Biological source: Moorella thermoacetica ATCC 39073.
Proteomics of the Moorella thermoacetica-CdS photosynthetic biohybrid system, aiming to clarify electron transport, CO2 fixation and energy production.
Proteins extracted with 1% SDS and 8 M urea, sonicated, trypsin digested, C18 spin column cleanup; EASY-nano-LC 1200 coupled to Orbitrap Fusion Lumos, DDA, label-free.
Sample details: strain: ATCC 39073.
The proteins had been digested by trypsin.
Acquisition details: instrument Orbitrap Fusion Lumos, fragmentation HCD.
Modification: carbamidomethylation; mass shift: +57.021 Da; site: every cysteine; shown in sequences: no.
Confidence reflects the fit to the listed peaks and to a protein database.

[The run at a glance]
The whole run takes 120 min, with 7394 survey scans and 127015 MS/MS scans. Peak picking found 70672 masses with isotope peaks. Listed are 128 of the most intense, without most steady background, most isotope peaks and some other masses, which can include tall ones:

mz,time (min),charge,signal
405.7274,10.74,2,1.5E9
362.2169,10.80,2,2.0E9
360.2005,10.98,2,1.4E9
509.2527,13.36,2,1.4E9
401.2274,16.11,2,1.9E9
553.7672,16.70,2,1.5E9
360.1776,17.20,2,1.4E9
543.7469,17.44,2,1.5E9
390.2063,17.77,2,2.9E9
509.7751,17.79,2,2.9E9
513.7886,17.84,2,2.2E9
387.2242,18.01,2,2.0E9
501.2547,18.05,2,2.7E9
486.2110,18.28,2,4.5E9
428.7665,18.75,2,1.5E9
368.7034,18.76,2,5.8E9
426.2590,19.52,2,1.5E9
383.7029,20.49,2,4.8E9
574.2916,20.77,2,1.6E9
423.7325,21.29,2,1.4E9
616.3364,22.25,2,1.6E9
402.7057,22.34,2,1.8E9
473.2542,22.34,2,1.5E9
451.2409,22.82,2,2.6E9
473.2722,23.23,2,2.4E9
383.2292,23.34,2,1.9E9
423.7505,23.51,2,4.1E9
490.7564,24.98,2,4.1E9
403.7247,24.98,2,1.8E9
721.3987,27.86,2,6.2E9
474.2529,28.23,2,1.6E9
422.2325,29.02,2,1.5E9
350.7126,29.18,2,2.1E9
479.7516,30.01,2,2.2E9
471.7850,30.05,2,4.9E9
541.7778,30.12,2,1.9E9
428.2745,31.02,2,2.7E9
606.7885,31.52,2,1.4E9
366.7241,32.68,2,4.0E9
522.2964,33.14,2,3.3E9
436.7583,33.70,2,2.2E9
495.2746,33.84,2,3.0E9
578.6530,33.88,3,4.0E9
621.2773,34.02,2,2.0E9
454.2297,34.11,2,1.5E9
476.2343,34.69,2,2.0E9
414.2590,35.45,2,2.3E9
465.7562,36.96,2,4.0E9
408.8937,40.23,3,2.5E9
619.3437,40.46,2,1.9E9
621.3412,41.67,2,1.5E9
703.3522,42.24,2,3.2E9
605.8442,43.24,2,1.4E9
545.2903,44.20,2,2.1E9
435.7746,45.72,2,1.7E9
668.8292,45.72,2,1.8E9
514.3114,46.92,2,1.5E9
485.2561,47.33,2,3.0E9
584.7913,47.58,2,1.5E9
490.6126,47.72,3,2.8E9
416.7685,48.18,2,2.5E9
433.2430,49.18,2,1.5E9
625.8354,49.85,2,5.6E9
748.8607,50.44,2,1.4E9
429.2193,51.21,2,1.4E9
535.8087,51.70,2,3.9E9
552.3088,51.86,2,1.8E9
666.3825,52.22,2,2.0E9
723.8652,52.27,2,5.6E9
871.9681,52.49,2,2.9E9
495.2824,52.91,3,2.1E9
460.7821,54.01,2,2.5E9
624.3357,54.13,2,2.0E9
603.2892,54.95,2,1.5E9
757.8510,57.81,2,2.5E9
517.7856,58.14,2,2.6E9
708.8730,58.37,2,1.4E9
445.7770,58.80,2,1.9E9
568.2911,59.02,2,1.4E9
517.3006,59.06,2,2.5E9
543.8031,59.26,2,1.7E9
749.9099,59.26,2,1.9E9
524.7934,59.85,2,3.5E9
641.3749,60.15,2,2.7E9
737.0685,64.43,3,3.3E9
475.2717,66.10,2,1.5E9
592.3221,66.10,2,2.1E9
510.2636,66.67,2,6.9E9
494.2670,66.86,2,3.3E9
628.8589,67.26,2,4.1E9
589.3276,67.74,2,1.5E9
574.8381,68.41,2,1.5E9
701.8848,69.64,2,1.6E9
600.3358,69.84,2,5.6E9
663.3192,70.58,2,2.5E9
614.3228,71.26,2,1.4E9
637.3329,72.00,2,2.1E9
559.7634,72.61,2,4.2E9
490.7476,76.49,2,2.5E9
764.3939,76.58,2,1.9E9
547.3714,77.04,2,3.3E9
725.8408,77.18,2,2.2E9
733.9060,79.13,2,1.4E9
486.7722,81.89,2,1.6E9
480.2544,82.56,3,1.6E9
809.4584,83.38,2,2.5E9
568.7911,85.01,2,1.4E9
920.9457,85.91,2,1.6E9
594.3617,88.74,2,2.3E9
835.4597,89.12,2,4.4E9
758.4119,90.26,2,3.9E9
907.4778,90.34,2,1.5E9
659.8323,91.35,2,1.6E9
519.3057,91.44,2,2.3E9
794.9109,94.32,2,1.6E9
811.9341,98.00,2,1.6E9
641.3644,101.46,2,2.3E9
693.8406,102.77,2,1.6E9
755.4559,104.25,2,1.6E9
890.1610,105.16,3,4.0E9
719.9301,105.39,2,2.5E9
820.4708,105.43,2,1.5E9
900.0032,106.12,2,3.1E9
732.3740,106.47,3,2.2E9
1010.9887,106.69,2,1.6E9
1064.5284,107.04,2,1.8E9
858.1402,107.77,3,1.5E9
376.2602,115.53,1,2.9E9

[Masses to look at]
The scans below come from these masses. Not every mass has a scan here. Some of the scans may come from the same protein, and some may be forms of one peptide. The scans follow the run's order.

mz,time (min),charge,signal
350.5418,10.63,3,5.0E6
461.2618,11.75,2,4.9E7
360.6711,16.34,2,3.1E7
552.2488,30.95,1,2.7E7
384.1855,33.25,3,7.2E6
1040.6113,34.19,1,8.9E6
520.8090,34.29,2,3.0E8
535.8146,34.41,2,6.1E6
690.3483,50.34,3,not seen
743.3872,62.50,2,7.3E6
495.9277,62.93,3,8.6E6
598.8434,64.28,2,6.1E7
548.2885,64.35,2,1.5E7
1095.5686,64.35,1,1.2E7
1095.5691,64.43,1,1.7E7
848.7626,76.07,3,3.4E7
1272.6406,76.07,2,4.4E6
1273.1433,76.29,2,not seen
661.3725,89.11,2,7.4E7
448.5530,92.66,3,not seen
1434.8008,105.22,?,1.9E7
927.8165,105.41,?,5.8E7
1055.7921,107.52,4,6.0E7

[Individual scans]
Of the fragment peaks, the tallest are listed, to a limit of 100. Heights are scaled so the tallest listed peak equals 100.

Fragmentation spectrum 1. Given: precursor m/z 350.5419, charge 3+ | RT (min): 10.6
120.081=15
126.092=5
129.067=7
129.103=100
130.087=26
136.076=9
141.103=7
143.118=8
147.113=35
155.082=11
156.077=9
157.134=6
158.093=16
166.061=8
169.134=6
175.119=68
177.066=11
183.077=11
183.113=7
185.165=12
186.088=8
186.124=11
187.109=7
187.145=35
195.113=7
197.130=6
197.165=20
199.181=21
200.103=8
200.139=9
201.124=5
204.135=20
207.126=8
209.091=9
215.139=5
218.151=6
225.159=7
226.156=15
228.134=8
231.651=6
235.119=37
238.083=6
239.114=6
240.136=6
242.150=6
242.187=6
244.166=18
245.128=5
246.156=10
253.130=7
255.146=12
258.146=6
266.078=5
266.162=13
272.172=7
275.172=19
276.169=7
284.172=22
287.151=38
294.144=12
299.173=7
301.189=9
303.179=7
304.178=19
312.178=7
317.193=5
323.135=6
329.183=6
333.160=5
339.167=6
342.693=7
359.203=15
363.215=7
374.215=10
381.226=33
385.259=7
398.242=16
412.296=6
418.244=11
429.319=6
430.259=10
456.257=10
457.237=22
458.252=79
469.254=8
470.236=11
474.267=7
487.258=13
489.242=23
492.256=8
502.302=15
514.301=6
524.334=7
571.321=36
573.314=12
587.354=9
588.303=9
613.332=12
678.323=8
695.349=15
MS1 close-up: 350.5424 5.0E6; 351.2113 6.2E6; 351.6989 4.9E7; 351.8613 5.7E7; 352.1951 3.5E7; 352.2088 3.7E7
Assignment: KILGQEPHK
Reliability: 0.90
Source protein: Chaperone protein DnaK (dnaK, Q2RKX4)
Fragment matches: y1-H2O (129.10) | y1-NH3 (130.09) | y1 (147.11) | b3-H2O 2+ (169.13) | b2-NH3 (225.16) | b2 (242.19) | y2-H2O (266.16) | y2 (284.17) | y3-H2O (363.22) | y3 (381.23) | b4 (412.30) | y4-H2O (492.26) | y6-NH3 (678.32) | y6 (695.35)

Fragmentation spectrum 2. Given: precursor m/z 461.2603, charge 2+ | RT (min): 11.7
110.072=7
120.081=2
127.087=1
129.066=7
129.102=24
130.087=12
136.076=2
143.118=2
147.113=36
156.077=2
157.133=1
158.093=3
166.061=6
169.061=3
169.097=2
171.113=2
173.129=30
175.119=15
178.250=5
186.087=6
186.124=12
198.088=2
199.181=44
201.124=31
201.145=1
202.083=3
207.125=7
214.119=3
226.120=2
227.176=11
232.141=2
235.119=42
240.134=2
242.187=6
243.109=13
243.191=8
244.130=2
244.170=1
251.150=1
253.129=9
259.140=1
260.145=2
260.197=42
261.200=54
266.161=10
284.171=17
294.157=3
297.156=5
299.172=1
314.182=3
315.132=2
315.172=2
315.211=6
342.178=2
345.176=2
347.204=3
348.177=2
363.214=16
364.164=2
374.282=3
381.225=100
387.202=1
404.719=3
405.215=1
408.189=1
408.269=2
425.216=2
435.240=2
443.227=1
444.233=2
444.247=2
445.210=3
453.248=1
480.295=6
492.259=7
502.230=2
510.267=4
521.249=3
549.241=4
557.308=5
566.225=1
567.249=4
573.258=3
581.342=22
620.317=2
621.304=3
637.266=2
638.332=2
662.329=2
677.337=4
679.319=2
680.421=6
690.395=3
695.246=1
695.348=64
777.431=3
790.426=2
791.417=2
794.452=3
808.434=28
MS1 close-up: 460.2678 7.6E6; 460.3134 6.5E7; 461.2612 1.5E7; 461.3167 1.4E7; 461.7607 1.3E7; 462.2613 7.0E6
Compared with scan 1, this peptide measures about 128.10 Da lighter. Shared peaks include scan 1's y1, y2, y3 and y6.
Assignment: ILGQEPHK
Reliability: 0.99
Source protein: Chaperone protein DnaK (dnaK, Q2RKX4)
Fragment matches: imm. H (110.07) | y1-H2O (129.10) | y1-NH3 (130.09) | internal LG-CO (143.12) | y1 (147.11) | internal GQ-CO (158.09) | internal LG (171.11) | internal GQ (186.09) | a2 (199.18) | internal PH-CO (207.13) | b2 (227.18) | internal PH (235.12) | y2-H2O (266.16) | y2 (284.17) | internal LGQ (299.17) | internal GQE (315.13) | y6 2+ (348.18) | y3-H2O (363.21) | internal EPH (364.16) | y3 (381.23) | y7 2+ (404.72) | y4-H2O (492.26) | y4 (510.27) | y5-H2O (620.32) | y5-NH3 (621.30) | y5 (638.33) | y6-H2O (677.34) | y6 (695.35) | y7-H2O (790.43) | y7 (808.43)
Likely co-fragmented peptide: GANVTVPHK [z=2] - b2 (129.07) | b3 (243.11) | b4 (342.18) | b5 (443.23) | y4 (480.30) | y5 (581.34) | y7 (794.45)

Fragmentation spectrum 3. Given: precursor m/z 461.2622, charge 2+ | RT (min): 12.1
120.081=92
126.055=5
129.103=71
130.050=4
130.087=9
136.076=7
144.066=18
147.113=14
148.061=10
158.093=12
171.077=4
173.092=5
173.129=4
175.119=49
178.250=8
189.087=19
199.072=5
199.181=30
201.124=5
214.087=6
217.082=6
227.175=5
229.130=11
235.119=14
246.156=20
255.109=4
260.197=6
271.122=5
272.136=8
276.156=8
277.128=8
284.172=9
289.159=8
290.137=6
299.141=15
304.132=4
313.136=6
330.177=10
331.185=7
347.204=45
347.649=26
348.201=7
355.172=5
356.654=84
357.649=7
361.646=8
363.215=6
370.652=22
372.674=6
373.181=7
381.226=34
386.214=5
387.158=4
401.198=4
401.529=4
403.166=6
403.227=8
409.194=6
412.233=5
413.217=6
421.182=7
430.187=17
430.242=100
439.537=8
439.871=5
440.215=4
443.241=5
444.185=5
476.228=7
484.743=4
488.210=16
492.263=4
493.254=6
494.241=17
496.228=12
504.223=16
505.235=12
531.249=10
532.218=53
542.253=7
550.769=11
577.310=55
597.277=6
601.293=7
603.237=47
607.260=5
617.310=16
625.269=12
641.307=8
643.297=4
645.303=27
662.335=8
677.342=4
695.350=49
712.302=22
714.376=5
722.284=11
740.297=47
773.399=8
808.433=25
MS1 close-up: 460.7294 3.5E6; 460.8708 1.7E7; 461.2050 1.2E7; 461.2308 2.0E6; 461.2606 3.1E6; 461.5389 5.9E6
Same precursor as scan 2 and at about the same time. Shared peaks include that scan's b2, y1, y2, y3, y6 and y7.
Assignment: ILGQEPHK
Reliability: 0.70
Source protein: Chaperone protein DnaK (dnaK, Q2RKX4), if the peptide is right
Fragment matches: y1-H2O (129.10) | y1-NH3 (130.09) | y1 (147.11) | a2 (199.18) | b2 (227.18) | y2 (284.17) | y3-H2O (363.22) | y3 (381.23) | y4-H2O (492.26) | y6-H2O (677.34) | y6 (695.35) | y7 (808.43)
Likely co-fragmented peptide: DTDRDHFM[Oxidation]TAR [z=3] - y1 (175.12) | b2 (217.08) | y2 (246.16) | y3 (347.20) | b4 (488.21) | y4 (494.24) | b5 (603.24) | y5 (641.31) | b6 (740.30)

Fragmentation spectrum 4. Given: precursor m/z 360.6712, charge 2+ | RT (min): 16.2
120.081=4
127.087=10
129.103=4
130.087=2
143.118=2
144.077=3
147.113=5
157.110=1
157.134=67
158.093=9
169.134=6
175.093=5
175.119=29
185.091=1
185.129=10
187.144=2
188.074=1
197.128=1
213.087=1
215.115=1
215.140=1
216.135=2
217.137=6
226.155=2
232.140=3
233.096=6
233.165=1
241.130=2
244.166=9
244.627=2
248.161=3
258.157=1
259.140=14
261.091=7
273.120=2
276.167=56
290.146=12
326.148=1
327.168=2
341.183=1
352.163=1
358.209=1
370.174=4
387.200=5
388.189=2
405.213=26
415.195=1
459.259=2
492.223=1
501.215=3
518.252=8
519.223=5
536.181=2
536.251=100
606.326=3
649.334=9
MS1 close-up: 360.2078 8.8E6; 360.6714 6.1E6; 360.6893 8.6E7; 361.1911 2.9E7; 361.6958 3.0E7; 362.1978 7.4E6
Assignment: no reliable match

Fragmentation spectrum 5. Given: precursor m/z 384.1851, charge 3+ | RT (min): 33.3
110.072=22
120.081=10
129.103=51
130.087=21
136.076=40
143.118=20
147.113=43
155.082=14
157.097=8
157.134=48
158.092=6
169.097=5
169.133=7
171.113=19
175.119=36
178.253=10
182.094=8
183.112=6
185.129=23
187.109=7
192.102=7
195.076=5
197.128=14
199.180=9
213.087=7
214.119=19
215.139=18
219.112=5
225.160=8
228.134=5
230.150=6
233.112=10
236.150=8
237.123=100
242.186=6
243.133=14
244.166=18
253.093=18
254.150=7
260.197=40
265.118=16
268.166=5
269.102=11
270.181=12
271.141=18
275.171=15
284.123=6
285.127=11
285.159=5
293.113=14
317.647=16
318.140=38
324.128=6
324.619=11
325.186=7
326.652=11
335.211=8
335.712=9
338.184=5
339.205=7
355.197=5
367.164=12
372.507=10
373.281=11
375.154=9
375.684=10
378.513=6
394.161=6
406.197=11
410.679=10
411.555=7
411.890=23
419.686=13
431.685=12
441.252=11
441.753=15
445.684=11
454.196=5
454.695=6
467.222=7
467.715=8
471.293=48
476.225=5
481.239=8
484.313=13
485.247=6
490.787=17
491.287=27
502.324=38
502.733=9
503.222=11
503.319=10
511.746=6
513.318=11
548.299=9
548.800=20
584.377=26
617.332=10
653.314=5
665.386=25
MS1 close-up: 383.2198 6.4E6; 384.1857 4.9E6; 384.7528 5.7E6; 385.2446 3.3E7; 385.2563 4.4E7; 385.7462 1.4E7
Assignment: QALADAGLEPK, carrying a calcium ion in place of two protons (+37.947 Da) at an undetermined site
Reliability: 0.40
Source protein: Chaperone protein DnaK (dnaK, Q2RKX4), if the peptide is right
Fragment matches: y1-H2O (129.10) | y1-NH3 (130.09) | y1 (147.11) | b2-H2O (182.09) | y3 2+ (187.11) | y2 (244.17) | y3-H2O (355.20) | precursor-NH3 3+ (378.51) | y8-H2O 2+ (410.68) | y8 2+ (419.69) | y9-H2O 2+ (467.22) | y9-NH3 2+ (467.72) | y9 2+ (476.23) | y10-H2O 2+ (502.73) | y10 2+ (511.75)

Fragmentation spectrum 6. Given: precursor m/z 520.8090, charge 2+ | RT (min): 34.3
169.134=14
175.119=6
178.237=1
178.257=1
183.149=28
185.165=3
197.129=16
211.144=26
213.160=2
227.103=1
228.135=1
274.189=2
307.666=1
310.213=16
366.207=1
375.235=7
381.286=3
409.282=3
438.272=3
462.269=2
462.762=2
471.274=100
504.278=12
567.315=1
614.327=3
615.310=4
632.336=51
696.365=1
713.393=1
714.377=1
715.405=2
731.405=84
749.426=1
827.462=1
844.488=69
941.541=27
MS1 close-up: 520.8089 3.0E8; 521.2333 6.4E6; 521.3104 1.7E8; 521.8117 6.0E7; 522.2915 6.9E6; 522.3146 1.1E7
Assignment: VPLVQETVR
Reliability: 0.99
Source protein: Chaperone protein DnaK (dnaK, Q2RKX4)
Fragment matches: a2 (169.13) | y1 (175.12) | internal PL-CO (183.15) | internal LV-CO (185.17) | b2 (197.13) | internal PL (211.14) | internal LV (213.16) | internal VQ (228.14) | y2 (274.19) | y5-H2O 2+ (307.67) | b3 (310.21) | y6 2+ (366.21) | y3 (375.24) | a4 (381.29) | b4 (409.28) | internal PLVQ (438.27) | y8-H2O 2+ (462.27) | y8-NH3 2+ (462.76) | y8 2+ (471.27) | y4 (504.28) | internal PLVQE (567.32) | y5-H2O (614.33) | y5-NH3 (615.31) | y5 (632.34) | y6-H2O (713.39) | y6-NH3 (714.38) | y6 (731.41) | b7-H2O (749.43) | y7-NH3 (827.46) | y7 (844.49) | y8 (941.54)

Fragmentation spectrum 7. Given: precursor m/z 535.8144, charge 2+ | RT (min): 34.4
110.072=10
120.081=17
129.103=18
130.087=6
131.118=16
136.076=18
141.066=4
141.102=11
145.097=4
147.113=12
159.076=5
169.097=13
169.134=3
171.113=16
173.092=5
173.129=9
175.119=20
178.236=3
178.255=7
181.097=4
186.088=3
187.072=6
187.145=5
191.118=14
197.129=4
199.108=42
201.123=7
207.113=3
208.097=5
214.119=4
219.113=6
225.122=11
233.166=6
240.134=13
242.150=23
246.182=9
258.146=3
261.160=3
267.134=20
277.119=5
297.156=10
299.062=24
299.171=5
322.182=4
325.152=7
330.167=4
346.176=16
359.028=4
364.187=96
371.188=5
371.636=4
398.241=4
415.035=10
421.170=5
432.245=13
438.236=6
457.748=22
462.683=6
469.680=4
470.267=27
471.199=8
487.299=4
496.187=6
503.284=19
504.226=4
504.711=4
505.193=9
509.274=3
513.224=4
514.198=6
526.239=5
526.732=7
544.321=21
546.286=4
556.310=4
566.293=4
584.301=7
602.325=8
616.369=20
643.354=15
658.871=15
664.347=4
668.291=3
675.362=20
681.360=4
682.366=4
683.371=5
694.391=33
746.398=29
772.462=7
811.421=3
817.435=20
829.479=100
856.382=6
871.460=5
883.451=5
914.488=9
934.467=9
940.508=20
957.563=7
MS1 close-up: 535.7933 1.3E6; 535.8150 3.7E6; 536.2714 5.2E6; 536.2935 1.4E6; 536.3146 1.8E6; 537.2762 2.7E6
Assignment: IQGGVLAGEVK
Reliability: 0.99
Source protein: Chaperone protein DnaK (dnaK, Q2RKX4)
Fragment matches: y1-H2O (129.10) | y1-NH3 (130.09) | y1 (147.11) | internal GGV (214.12) | b2-NH3 (225.12) | b2 (242.15) | y2 (246.18) | b3 (299.17) | y4 (432.25) | b5-NH3 (438.24) | y10-H2O 2+ (470.27) | y5 (503.28) | y6 (616.37) | y8 (772.46) | y9 (829.48) | y10-NH3 (940.51)

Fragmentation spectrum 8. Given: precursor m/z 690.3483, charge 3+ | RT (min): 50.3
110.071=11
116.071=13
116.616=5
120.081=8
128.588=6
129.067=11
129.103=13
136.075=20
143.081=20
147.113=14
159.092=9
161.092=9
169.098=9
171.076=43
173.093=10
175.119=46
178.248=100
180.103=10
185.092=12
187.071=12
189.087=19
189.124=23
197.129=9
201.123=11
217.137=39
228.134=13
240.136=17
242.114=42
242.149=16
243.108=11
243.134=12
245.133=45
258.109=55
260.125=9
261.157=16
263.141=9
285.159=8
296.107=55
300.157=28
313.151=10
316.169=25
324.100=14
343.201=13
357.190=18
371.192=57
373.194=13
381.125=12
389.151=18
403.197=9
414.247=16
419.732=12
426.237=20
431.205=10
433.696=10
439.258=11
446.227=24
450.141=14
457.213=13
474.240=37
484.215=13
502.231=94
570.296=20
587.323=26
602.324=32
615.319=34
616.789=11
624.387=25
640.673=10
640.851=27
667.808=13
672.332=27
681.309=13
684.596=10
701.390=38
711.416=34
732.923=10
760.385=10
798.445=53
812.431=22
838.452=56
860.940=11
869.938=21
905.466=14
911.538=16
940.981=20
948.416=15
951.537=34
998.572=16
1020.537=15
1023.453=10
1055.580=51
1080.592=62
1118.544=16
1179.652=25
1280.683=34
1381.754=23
Assignment: STAADNQTTVEIHVLQGER
Reliability: 0.99
Source protein: Chaperone protein DnaK (dnaK, Q2RKX4)
Fragment matches: imm. H (110.07) | a2 (161.09) | b2-H2O (171.08) | y1 (175.12) | b2 (189.09) | b3-H2O (242.11) | internal AAD (258.11) | b3 (260.13) | b4-H2O (313.15) | y7 2+ (419.73) | y5 (602.32) | y11 2+ (640.85) | y6 (701.39) | y14 2+ (812.43) | y7 (838.45) | y15-H2O 2+ (860.94) | y15 2+ (869.94) | y16 2+ (905.47) | y17 2+ (940.98) | y8 (951.54) | y9 (1080.59) | y10 (1179.65) | y11 (1280.68) | y12 (1381.75)

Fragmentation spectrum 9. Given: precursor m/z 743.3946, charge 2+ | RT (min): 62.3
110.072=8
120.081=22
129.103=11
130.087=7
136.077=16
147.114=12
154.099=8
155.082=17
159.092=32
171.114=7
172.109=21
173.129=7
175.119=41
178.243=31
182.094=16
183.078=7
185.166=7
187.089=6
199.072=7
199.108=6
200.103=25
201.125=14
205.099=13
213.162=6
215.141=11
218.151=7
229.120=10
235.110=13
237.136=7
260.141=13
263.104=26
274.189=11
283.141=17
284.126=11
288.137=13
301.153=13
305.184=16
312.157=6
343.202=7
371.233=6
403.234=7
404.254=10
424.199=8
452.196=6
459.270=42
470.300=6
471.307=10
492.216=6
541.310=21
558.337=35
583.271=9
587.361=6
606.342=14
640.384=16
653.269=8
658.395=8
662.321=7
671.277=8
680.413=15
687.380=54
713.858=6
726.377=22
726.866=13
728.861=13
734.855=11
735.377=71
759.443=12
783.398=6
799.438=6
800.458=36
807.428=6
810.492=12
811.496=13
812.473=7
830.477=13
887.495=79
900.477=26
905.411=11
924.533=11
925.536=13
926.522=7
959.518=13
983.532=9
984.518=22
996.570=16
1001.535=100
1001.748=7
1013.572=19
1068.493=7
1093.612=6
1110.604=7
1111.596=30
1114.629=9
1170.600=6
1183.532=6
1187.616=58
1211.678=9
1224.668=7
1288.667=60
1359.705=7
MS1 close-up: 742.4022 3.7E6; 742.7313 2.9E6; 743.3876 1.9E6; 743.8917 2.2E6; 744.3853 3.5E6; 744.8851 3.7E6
Assignment: FDIDANGIVHVSAK
Reliability: 0.90
Source protein: Chaperone protein DnaK (dnaK, Q2RKX4)
Fragment matches: imm. H (110.07) | imm. F (120.08) | y1-H2O (129.10) | y1-NH3 (130.09) | y1 (147.11) | y2-NH3 (201.13) | y2 (218.15) | a2 (235.11) | b2 (263.10) | y3 (305.18) | y4 (404.25) | y5 (541.31) | y6 (640.38) | y8 (810.49) | y9 (924.53) | y11 (1110.60)
Likely co-fragmented peptide: QATWNSLEVGQVR [z=2] - y1 (175.12) | b2 (200.10) | y2 (274.19) | b3 (301.15) | y4 (459.27) | y5 (558.34) | y6 (687.38) | y8 (887.50) | y11 (1288.67) | y12 (1359.71)

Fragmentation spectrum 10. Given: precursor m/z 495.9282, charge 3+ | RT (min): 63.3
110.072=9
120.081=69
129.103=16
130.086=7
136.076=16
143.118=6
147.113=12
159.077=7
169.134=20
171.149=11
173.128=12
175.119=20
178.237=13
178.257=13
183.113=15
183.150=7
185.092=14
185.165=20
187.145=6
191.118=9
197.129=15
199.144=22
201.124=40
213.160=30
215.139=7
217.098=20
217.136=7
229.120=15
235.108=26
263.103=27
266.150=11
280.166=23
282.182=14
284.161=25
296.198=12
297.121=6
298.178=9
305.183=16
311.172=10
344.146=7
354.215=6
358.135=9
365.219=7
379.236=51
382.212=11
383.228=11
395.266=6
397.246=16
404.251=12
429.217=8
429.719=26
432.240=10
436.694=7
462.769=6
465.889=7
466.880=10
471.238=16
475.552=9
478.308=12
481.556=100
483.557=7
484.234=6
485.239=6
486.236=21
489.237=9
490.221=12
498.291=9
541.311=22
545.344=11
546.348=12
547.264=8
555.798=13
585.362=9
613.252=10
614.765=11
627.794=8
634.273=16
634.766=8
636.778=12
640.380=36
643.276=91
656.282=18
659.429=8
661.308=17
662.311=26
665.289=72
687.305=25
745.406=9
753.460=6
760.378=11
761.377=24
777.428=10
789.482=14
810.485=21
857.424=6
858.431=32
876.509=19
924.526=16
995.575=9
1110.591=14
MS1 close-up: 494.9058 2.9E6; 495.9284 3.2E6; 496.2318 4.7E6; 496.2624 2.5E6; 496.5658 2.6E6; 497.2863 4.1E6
Same neutral mass as scan 9, in a different charge state. The peaks in common include that scan's y1, y3, y4, y5, y6, y8, y9 and y11.
Assignment: FDIDANGIVHVSAK
Reliability: 0.99
Source protein: Chaperone protein DnaK (dnaK, Q2RKX4)
Fragment matches: imm. H (110.07) | imm. F (120.08) | y1-H2O (129.10) | y1-NH3 (130.09) | y1 (147.11) | y2-NH3 (201.12) | a2 (235.11) | b2 (263.10) | y3 (305.18) | internal DID (344.15) | internal DANG (358.14) | y4 (404.25) | y9 2+ (462.77) | y10 2+ (498.29) | y5 (541.31) | y11 2+ (555.80) | y6 (640.38) | y7 (753.46) | y8 (810.49) | y9 (924.53) | y10 (995.58) | y11 (1110.59)

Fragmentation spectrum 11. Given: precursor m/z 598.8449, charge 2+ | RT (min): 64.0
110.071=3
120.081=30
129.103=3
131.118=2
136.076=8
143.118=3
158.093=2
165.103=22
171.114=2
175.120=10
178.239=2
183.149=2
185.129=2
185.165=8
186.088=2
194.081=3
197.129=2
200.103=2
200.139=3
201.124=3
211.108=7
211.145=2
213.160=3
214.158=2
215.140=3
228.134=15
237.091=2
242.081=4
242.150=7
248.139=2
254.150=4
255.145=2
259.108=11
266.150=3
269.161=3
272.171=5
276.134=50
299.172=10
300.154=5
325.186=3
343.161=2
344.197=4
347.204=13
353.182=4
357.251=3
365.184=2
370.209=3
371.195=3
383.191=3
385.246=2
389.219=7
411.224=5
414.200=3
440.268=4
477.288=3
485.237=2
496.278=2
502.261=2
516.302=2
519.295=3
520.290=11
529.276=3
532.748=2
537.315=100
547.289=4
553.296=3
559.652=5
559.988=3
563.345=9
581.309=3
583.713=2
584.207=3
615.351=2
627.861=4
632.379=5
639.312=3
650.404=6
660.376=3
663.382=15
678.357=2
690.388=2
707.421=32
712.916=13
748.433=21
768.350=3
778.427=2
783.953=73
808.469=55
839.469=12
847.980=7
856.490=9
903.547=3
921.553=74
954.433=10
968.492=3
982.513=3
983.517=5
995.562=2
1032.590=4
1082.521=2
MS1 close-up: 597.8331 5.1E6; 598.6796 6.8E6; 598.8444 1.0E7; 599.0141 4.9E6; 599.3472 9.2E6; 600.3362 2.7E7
Assignment: FQLTGIPPAPR
Reliability: 0.99
Source protein: Chaperone protein DnaK (dnaK, Q2RKX4)
Fragment matches: imm. F (120.08) | internal GI-CO (143.12) | y1-NH3 (158.09) | internal GI (171.11) | y1 (175.12) | internal IP-CO (183.15) | internal LT-H2O (197.13) | internal IP (211.15) | internal LT (215.14) | internal QL (242.15) | a2 (248.14) | y2-NH3 (255.15) | b2-NH3 (259.11) | internal PPA (266.15) | y5 2+ (269.16) | y2 (272.17) | b2 (276.13) | internal LTGI (385.25) | b3 (389.22) | y10-H2O 2+ (516.30) | a5 (519.30) | y5-NH3 (520.29) | b5-H2O (529.28) | y5 (537.32) | b5 (547.29) | a6 (632.38) | y6 (650.40) | b6 (660.38) | y7 (707.42) | y8 (808.47) | y9-H2O (903.55) | y9 (921.55) | y10-NH3 (1032.59)
Likely co-fragmented peptide: VQAAVAELRPLALDTAR [z=3] - b2 (228.13) | b3 (299.17) | y3 (347.20) | b4 (370.21) | y8 (856.49)

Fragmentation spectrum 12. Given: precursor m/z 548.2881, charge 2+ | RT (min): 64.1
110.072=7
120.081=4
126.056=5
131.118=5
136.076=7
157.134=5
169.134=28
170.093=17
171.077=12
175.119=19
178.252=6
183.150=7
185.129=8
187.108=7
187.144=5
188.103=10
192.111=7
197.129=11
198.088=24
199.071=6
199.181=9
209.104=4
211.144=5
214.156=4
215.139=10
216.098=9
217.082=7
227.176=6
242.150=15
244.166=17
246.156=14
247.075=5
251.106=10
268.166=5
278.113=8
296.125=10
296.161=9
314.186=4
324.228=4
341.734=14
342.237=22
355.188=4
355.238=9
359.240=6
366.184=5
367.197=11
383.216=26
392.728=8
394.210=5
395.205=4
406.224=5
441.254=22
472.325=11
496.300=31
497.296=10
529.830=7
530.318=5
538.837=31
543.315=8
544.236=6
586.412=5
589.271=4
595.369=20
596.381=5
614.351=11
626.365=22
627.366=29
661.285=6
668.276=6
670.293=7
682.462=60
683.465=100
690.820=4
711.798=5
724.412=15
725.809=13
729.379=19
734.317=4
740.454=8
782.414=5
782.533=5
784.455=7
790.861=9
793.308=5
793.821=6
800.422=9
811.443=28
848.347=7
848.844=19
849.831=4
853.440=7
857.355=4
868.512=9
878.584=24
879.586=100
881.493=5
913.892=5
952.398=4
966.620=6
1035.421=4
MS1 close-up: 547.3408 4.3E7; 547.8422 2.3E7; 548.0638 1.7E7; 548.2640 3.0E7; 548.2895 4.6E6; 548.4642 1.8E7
Assignment: [Gln->pyro-Glu]-QALADAGLEPK
Reliability: 0.90
Source protein: Chaperone protein DnaK (dnaK, Q2RKX4)
Fragment matches: y2 (244.17) | a3 (268.17) | b3 (296.16) | b4 (367.20) | y5 (543.32) | y6 (614.35) | y7 (729.38) | y8 (800.42)
Likely co-fragmented peptide: IQYSHYGRPDYAEMDVSEVIHAR [z=5] - y1 (175.12) | b2 (242.15) | y2 (246.16) | y3 (383.22) | y4 (496.30) | y5 (595.37) | y6 (724.41) | y7 (811.44)

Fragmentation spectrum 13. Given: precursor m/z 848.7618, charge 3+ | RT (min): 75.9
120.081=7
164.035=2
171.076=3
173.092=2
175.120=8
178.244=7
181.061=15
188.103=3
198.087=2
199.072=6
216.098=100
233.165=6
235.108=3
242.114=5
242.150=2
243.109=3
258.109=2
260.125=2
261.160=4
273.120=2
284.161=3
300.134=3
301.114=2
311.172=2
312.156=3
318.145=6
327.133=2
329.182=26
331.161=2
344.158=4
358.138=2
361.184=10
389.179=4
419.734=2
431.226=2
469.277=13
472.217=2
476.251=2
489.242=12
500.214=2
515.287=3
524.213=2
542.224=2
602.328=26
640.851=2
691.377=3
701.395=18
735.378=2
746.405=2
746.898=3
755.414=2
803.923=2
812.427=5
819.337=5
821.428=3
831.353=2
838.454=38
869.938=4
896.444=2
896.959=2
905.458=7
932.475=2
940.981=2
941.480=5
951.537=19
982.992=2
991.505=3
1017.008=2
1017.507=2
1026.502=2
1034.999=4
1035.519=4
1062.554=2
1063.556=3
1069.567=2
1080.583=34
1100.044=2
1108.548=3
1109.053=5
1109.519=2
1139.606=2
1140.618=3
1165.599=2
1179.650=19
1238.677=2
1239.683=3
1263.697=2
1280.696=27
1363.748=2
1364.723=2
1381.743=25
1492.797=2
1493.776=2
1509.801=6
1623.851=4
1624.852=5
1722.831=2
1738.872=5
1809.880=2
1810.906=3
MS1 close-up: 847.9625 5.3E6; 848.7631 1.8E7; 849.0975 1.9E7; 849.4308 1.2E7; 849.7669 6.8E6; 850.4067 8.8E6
Against scan 8, the neutral mass is about 475.24 Da heavier. Shared peaks include that scan's y10, y11, y11 2+, y12, y14 2+, y15 2+, y16 2+ and y17 2+.
Assignment: SQIFSTAADNQTTVEIHVLQGER
Reliability: 0.99
Source protein: Chaperone protein DnaK (dnaK, Q2RKX4)
Fragment matches: imm. F (120.08) | internal TA (173.09) | y1 (175.12) | a2 (188.10) | b2-H2O (198.09) | b2-NH3 (199.07) | b2 (216.10) | internal IF-CO (233.17) | internal FS (235.11) | internal STA-H2O (242.11) | internal QI (242.15) | internal NQ (243.11) | internal AAD (258.11) | internal STA (260.13) | internal IF (261.16) | internal ADN (301.11) | b3-H2O (311.17) | b3-NH3 (312.16) | b3 (329.18) | internal QTT (331.16) | y3-NH3 (344.16) | internal DNQ (358.14) | y3 (361.18) | y7 2+ (419.73) | y4-NH3 (472.22) | b4 (476.25) | y4 (489.24) | y5 (602.33) | y11 2+ (640.85) | y12 2+ (691.38) | y6 (701.40) | y13-H2O 2+ (746.41) | y13-NH3 2+ (746.90) | y14 2+ (812.43) | y7-NH3 (821.43) | y7 (838.45) | y15 2+ (869.94) | y16 2+ (905.46) | y17 2+ (940.98) | y17 2+ M+1 (941.48) | y8 (951.54) | y18-NH3 2+ (982.99) | y18 2+ (991.51) | y19-NH3 2+ (1026.50) | y9-NH3 (1063.56) | y9 (1080.58) | y20-NH3 2+ (1100.04) | y20 2+ (1108.55) | y20 2+ M+1 (1109.05) | y10 (1179.65) | y11 (1280.70) | y12-H2O (1363.75) | y12-NH3 (1364.72) | y12 (1381.74) | y13 (1509.80) | y14 (1623.85) | y14 M+1 (1624.85) | y15 (1738.87)

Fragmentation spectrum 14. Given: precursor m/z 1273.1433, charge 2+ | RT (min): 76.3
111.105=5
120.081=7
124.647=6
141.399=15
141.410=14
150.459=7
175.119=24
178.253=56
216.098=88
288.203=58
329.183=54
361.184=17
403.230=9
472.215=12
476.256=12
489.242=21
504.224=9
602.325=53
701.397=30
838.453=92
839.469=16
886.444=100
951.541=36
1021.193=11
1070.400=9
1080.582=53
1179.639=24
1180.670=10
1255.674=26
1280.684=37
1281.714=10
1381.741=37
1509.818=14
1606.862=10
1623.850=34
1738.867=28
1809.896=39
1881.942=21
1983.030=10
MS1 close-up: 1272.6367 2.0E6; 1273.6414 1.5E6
Assignment: SQIFSTAADNQTTVEIHVLQGER as its M+1 isotope
Reliability: 0.99
Source protein: Chaperone protein DnaK (dnaK, Q2RKX4)
Fragment matches: imm. F (120.08) | y1 (175.12) | b2 (216.10) | b3 (329.18) | y3 (361.18) | y4-NH3 (472.22) | b4 (476.26) | y4 (489.24) | y5 (602.33) | y6 (701.40) | y7 (838.45) | y8 (951.54) | y9 (1080.58) | y10 (1179.64) | y11 (1280.68) | y12 (1381.74) | y13 (1509.82) | y14 (1623.85) | y15 (1738.87) | y16 (1809.90)

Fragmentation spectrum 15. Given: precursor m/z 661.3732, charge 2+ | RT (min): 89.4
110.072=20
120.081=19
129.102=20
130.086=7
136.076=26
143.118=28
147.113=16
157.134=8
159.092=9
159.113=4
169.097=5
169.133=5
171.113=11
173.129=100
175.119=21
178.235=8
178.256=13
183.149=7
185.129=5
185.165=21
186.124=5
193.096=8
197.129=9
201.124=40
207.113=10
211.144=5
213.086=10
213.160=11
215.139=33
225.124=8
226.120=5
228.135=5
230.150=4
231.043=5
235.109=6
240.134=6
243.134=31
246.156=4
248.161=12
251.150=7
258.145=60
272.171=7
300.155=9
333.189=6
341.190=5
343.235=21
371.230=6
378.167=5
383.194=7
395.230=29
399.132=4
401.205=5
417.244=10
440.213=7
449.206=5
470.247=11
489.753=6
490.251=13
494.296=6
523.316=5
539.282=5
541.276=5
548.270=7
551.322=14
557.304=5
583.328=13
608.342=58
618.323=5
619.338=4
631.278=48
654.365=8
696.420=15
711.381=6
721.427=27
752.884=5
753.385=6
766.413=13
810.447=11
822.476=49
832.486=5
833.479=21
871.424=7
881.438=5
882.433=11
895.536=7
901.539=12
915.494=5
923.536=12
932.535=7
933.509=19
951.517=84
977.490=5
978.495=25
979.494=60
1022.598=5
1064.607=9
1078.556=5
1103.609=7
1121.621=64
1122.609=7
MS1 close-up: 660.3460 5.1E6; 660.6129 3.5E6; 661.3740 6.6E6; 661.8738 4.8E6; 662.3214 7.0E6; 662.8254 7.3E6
Assignment: SLGIETLGGVFTK
Reliability: 0.99
Source protein: Chaperone protein DnaK (dnaK, Q2RKX4)
Fragment matches: imm. F (120.08) | y1-H2O (129.10) | y1-NH3 (130.09) | internal LG-CO (143.12) | y1 (147.11) | internal LG (171.11) | a2 (173.13) | internal TL-H2O (197.13) | b2 (201.12) | internal TL (215.14) | internal IE-H2O (225.12) | internal LGG (228.14) | a3 (230.15) | b3-H2O (240.13) | internal IE (243.13) | y2 (248.16) | b3 (258.15) | internal GIE (300.16) | a4 (343.24) | b4 (371.23) | y3 (395.23) | internal GIET (401.21) | y4 (494.30) | y5 (551.32) | y6 (608.34) | y7 (721.43) | y8 (822.48) | y9-H2O (933.51) | y9 (951.52) | y10 (1064.61) | y11-H2O (1103.61) | y11 (1121.62)

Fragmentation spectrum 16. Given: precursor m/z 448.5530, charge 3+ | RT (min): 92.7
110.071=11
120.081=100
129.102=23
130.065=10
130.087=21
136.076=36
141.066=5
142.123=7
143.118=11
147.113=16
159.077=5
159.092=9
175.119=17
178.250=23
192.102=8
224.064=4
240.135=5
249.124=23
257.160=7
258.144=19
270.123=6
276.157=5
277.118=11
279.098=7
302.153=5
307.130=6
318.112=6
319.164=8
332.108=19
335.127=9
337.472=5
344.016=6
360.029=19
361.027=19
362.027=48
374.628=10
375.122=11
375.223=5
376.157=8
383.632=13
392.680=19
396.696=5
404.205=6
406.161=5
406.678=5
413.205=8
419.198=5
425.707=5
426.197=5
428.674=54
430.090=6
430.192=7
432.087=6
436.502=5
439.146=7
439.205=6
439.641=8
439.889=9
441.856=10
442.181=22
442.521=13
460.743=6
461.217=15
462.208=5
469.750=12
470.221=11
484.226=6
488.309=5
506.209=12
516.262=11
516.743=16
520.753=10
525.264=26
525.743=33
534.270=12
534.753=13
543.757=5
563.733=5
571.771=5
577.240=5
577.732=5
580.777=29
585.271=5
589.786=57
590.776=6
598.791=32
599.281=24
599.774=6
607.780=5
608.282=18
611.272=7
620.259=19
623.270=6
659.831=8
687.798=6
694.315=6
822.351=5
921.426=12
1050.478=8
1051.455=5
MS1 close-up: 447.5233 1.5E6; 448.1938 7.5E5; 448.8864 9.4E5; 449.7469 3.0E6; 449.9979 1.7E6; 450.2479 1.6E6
Assignment: FEELIADLVEK, carrying a calcium ion in place of two protons (+37.947 Da) at an undetermined site
Reliability: 0.90
Source protein: Chaperone protein DnaK (dnaK, Q2RKX4)
Fragment matches: imm. F (120.08) | y1-H2O (129.10) | y1-NH3 (130.09) | y1 (147.11) | a2 (249.12) | y2-H2O (258.14) | y2 (276.16) | b2 (277.12) | y3 (375.22) | y7-H2O 2+ (404.21) | b3 (406.16) | y7 2+ (413.21) | y8-H2O 2+ (460.74) | y8 2+ (469.75) | y4 (488.31) | y9-H2O 2+ (525.26) | y9 2+ (534.27) | y10-H2O 2+ (589.79) | y10 2+ (598.79) | y5-H2O (623.27) | y6-H2O (694.32) | b9-H2O (1050.48)

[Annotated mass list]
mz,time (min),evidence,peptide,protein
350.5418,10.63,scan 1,KILGQEPHK,dnaK
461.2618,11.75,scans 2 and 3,ILGQEPHK,dnaK
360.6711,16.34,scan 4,unknown,-
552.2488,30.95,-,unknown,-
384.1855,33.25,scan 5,QALADAGLEPK + a calcium ion in place of two protons (+37.947 Da) (site open) (only a guess),"dnaK, if the peptide is right"
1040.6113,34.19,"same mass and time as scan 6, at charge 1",VPLVQETVR,dnaK
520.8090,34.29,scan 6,VPLVQETVR,dnaK
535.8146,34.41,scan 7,IQGGVLAGEVK,dnaK
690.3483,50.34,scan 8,STAADNQTTVEIHVLQGER,dnaK
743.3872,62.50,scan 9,FDIDANGIVHVSAK,dnaK
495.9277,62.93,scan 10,FDIDANGIVHVSAK,dnaK
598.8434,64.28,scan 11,FQLTGIPPAPR,dnaK
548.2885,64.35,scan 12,[Gln->pyro-Glu]-QALADAGLEPK,dnaK
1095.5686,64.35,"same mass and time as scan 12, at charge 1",[Gln->pyro-Glu]-QALADAGLEPK,dnaK
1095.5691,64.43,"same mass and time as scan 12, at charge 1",[Gln->pyro-Glu]-QALADAGLEPK,dnaK
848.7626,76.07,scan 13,SQIFSTAADNQTTVEIHVLQGER,dnaK
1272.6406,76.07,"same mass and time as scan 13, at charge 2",SQIFSTAADNQTTVEIHVLQGER,dnaK
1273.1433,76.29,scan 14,SQIFSTAADNQTTVEIHVLQGER as its M+1 isotope,dnaK
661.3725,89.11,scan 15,SLGIETLGGVFTK,dnaK
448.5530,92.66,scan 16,"FEELIADLVEK and a calcium ion in place of two protons (+37.947 Da), position not fixed by the fragments",dnaK
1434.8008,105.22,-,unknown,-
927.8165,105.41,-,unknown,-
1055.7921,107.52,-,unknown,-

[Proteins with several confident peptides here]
- Scans 1, 2, 6, 7, 8, 9, 10, 11, 12, 13, 14, 15 and 16: 11 peptides of Chaperone protein DnaK (dnaK, Q2RKX4). These scans cover residues 276-286, 293-303, 317-334, 348-358, 369-381, 394-416, 428-438 and 447-460 of its 612 residues. Scans 3 and 5 may belong here too.